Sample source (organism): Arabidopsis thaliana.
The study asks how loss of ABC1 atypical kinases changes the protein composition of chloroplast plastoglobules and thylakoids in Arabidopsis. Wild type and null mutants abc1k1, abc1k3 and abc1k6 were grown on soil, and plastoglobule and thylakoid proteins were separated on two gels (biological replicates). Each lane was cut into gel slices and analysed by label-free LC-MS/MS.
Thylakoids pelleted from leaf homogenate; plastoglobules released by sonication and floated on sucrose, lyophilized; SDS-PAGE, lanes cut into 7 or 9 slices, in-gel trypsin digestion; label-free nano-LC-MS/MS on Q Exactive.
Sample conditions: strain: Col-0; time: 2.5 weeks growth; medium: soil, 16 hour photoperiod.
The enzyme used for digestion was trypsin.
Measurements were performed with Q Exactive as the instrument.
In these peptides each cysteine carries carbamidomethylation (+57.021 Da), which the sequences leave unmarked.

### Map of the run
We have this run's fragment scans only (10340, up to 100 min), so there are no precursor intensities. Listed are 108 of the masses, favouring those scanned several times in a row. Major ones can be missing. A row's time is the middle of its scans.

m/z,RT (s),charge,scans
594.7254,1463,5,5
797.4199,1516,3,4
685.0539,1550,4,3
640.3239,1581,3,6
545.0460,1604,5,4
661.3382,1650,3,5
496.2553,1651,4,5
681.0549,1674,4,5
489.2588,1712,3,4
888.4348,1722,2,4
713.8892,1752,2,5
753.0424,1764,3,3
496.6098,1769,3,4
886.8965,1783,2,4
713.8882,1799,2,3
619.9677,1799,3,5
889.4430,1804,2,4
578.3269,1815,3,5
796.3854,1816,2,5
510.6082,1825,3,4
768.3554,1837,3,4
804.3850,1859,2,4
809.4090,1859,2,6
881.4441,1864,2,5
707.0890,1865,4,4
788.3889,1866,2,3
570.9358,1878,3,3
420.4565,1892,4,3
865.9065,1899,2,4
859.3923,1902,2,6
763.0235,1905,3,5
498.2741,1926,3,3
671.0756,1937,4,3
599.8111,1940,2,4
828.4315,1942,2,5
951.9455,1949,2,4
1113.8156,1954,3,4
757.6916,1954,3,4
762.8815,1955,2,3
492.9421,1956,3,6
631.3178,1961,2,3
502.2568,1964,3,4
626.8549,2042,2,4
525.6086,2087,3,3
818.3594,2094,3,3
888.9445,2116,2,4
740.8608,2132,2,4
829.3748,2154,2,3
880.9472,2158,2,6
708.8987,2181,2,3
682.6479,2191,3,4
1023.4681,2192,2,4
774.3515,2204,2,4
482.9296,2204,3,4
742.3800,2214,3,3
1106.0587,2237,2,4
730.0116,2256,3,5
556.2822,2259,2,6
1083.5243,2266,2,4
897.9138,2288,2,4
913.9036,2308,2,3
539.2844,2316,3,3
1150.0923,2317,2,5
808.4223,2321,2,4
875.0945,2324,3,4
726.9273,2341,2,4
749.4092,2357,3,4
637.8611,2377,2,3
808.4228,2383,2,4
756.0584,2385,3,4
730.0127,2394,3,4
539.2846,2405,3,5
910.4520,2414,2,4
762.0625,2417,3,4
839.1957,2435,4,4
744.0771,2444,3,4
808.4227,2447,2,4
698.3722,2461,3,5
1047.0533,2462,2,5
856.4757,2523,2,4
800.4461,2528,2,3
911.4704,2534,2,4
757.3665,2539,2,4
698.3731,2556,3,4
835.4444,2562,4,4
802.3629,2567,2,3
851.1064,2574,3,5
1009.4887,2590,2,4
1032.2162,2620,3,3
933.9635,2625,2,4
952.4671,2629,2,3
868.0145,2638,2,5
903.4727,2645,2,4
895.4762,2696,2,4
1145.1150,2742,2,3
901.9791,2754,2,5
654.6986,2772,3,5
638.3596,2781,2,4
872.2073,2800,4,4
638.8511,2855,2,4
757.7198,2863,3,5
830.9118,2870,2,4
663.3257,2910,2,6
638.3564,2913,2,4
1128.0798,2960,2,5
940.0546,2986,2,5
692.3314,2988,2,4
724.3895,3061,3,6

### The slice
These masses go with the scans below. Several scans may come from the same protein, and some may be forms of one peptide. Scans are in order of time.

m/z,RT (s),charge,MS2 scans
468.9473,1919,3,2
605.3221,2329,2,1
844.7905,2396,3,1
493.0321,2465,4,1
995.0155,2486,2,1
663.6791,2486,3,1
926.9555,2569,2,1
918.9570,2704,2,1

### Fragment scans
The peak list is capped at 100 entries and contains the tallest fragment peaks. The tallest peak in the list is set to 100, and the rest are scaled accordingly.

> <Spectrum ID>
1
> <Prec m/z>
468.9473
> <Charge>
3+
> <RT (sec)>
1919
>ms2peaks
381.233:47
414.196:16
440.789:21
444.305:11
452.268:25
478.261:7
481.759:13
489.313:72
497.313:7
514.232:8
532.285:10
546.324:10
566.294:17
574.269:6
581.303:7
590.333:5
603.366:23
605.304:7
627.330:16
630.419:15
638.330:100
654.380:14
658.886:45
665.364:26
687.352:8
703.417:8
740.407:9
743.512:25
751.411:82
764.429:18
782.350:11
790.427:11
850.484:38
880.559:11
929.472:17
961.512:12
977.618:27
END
Top candidate: AQDLPHLLELKK 90%
Fragment matches:
489.313  y8^2
658.886  y11-17^2
977.618  y8
743.512  y6
603.366  y10^2
440.789  y7^2
630.419  y5
880.559  y7
703.417  internal-PHLLEL
590.333  internal-PHLLE

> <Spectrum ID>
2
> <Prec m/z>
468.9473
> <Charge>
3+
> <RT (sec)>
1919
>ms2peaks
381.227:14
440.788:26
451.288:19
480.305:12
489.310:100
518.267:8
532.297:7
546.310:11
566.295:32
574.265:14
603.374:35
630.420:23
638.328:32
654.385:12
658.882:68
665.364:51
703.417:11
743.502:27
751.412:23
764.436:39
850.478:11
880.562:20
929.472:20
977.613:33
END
Same precursor as scan 1 and at about the same time. Shared peaks include that scan's y5, y6, y7, y7^2, y8 and y8^2.
Top candidate: AQDLPHLLELKK 90%
Fragment matches:
489.310  y8^2
658.882  y11-17^2
977.613  y8
743.502  y6
440.788  y7^2
630.420  y5
880.562  y7
480.305  y8-18^2
703.417  internal-PHLLEL

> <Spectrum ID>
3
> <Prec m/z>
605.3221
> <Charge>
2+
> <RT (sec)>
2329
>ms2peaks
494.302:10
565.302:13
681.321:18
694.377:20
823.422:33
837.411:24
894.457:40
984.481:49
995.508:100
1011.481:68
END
Top candidate: TLTAEAESFLK 99%
Fragment matches:
995.508  y9
894.457  y8
823.422  y7
694.377  y6
494.302  y4

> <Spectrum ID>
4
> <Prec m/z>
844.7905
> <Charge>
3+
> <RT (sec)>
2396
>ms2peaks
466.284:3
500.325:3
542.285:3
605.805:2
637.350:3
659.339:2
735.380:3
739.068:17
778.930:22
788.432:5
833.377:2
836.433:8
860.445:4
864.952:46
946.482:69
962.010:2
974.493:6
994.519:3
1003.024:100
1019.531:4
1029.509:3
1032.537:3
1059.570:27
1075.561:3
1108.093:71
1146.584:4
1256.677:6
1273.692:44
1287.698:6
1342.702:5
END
Top candidate: LGFPILYGDGSRPSVLQSAGVSSPK 90%
Fragment matches:
1003.024  y20^2
1108.093  y22^2
946.482  y19^2
864.952  y18^2
1059.570  y21^2
778.930  y16^2
739.068  y22^3
836.433  y17^2
1256.677  y13
860.445  y9
994.519  y20-17^2
659.339  internal-PILYGD

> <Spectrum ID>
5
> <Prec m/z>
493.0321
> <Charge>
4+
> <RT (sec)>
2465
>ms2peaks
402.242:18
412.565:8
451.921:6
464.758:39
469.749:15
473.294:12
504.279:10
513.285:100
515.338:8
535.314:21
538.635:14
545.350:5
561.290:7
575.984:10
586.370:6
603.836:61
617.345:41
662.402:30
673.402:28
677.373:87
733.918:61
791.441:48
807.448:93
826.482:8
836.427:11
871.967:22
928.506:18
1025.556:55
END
Top candidate: ILEFLFHSRPDLVNIR 99%
Fragment matches:
807.448  y13^2
677.373  y11^2
733.918  y12^2
603.836  y10^2
464.758  y15^4
871.967  y14^2
535.314  y9^2
402.242  y3
928.506  y15^2
538.635  y13^3
826.482  y7
451.921  y11^3

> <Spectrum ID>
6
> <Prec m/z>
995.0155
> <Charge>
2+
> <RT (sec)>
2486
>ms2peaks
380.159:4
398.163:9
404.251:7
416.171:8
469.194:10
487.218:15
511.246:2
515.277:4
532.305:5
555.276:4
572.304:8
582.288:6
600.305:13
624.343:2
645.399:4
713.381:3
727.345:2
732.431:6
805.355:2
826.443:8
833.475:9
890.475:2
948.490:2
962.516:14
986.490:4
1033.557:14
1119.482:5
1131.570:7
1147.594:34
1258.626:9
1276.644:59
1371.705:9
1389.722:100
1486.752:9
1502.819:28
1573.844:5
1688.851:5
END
Top candidate: AGATDAILENAETSLQLGSK 99%
Fragment matches:
1389.722  y13
1276.644  y12
1147.594  y11
1502.819  y14
487.218  b6
1033.557  y10
962.516  y9
600.305  b7
833.475  y8
398.163  b5-18
1258.626  y12-18
1371.705  y13-18
416.171  b5
572.304  a7
404.251  y4
582.288  b7-18
732.431  y7
532.305  y5
1688.851  y16
1573.844  y15
645.399  y6
986.490  prec-17^2
515.277  y5-17
713.381  b8

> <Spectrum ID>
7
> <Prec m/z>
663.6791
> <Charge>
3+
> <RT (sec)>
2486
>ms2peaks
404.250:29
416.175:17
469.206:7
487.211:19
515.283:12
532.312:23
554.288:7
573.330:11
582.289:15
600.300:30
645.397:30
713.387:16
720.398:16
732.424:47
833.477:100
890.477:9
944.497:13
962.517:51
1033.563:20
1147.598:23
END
Same neutral mass as scan 6, in a different charge state and at about the same time. The peaks in common include scan 6's y4, y5, y6, y7, y8, y9, y10 and y11.
Top candidate: AGATDAILENAETSLQLGSK 99%
Fragment matches:
833.477  y8
962.517  y9
732.424  y7
645.397  y6
600.300  b7
404.250  y4
1147.598  y11
532.312  y5
1033.563  y10
487.211  b6
416.175  b5
713.387  b8
582.289  b7-18
944.497  y9-18
515.283  y5-17
469.206  b6-18

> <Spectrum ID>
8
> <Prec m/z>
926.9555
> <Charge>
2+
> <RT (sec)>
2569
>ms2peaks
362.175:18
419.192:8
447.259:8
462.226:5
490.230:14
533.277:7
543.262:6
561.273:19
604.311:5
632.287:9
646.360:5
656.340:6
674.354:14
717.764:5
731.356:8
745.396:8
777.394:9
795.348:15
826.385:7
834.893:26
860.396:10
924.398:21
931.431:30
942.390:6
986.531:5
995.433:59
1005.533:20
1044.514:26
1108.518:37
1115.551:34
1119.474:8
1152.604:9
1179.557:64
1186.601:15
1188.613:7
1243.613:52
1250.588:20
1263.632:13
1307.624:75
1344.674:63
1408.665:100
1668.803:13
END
Top candidate: LAPYTGAALAEYFM[+15.9949]YR 99%
Fragment matches:
1408.665  y12
1307.624  y11
1179.557  y9
995.433  y7
1243.613  y11-64
1108.518  y8
1115.551  y9-64
931.431  y7-64
1044.514  y8-64
834.893  y14^2
924.398  y6
1250.588  y10
561.273  internal-PYTGAA
362.175  internal-PYT
795.348  y5
1186.601  y10-64
490.230  internal-PYTGA
674.354  b7
860.396  y6-64
632.287  y4
745.396  b8
731.356  y5-64
419.192  internal-PYTG
826.385  y14-17^2
656.340  b7-18
646.360  a7

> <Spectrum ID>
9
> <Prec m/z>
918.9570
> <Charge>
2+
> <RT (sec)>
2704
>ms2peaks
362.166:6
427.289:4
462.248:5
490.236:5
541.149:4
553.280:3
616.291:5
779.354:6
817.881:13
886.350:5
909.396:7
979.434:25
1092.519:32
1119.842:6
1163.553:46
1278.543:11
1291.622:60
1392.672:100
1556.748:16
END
Against scan 8, the neutral mass is about 16.00 Da lighter. Shifted by that mass: that scan's y4 to 616.291, y5 to 779.354, y7 to 979.434, y8 to 1092.519, y9 to 1163.553.
Top candidate: LAPYTGAALAEYFMYR 90%
Fragment matches:
1392.672  y12
1291.622  y11
1163.553  y9
1092.519  y8
979.434  y7
817.881  y14-18^2
779.354  y5
616.291  y4

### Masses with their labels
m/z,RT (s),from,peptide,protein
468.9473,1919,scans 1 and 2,AQDLPHLLELKK,KEA3
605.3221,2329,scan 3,TLTAEAESFLK,atpA
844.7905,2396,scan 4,LGFPILYGDGSRPSVLQSAGVSSPK,KEA3
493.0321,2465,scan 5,ILEFLFHSRPDLVNIR,KEA3
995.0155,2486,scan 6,AGATDAILENAETSLQLGSK,KEA3
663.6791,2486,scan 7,AGATDAILENAETSLQLGSK,KEA3
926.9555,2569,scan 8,LAPYTGAALAEYFM[+15.9949]YR,atpA
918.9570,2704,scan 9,LAPYTGAALAEYFMYR,atpA

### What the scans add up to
- Scans 1, 2, 4, 5, 6 and 7: 4 peptides of K(+) efflux antiporter 3, chloroplastic (KEA3, Q9M0Z3). These scans cover residues 213-228, 574-598 and 630-661 of its 776 residues.
- Scans 3, 8 and 9: 2 peptides of ATP synthase subunit alpha, chloroplastic (atpA, P56757). These scans cover residues 238-253 and 481-491 of its 507 residues.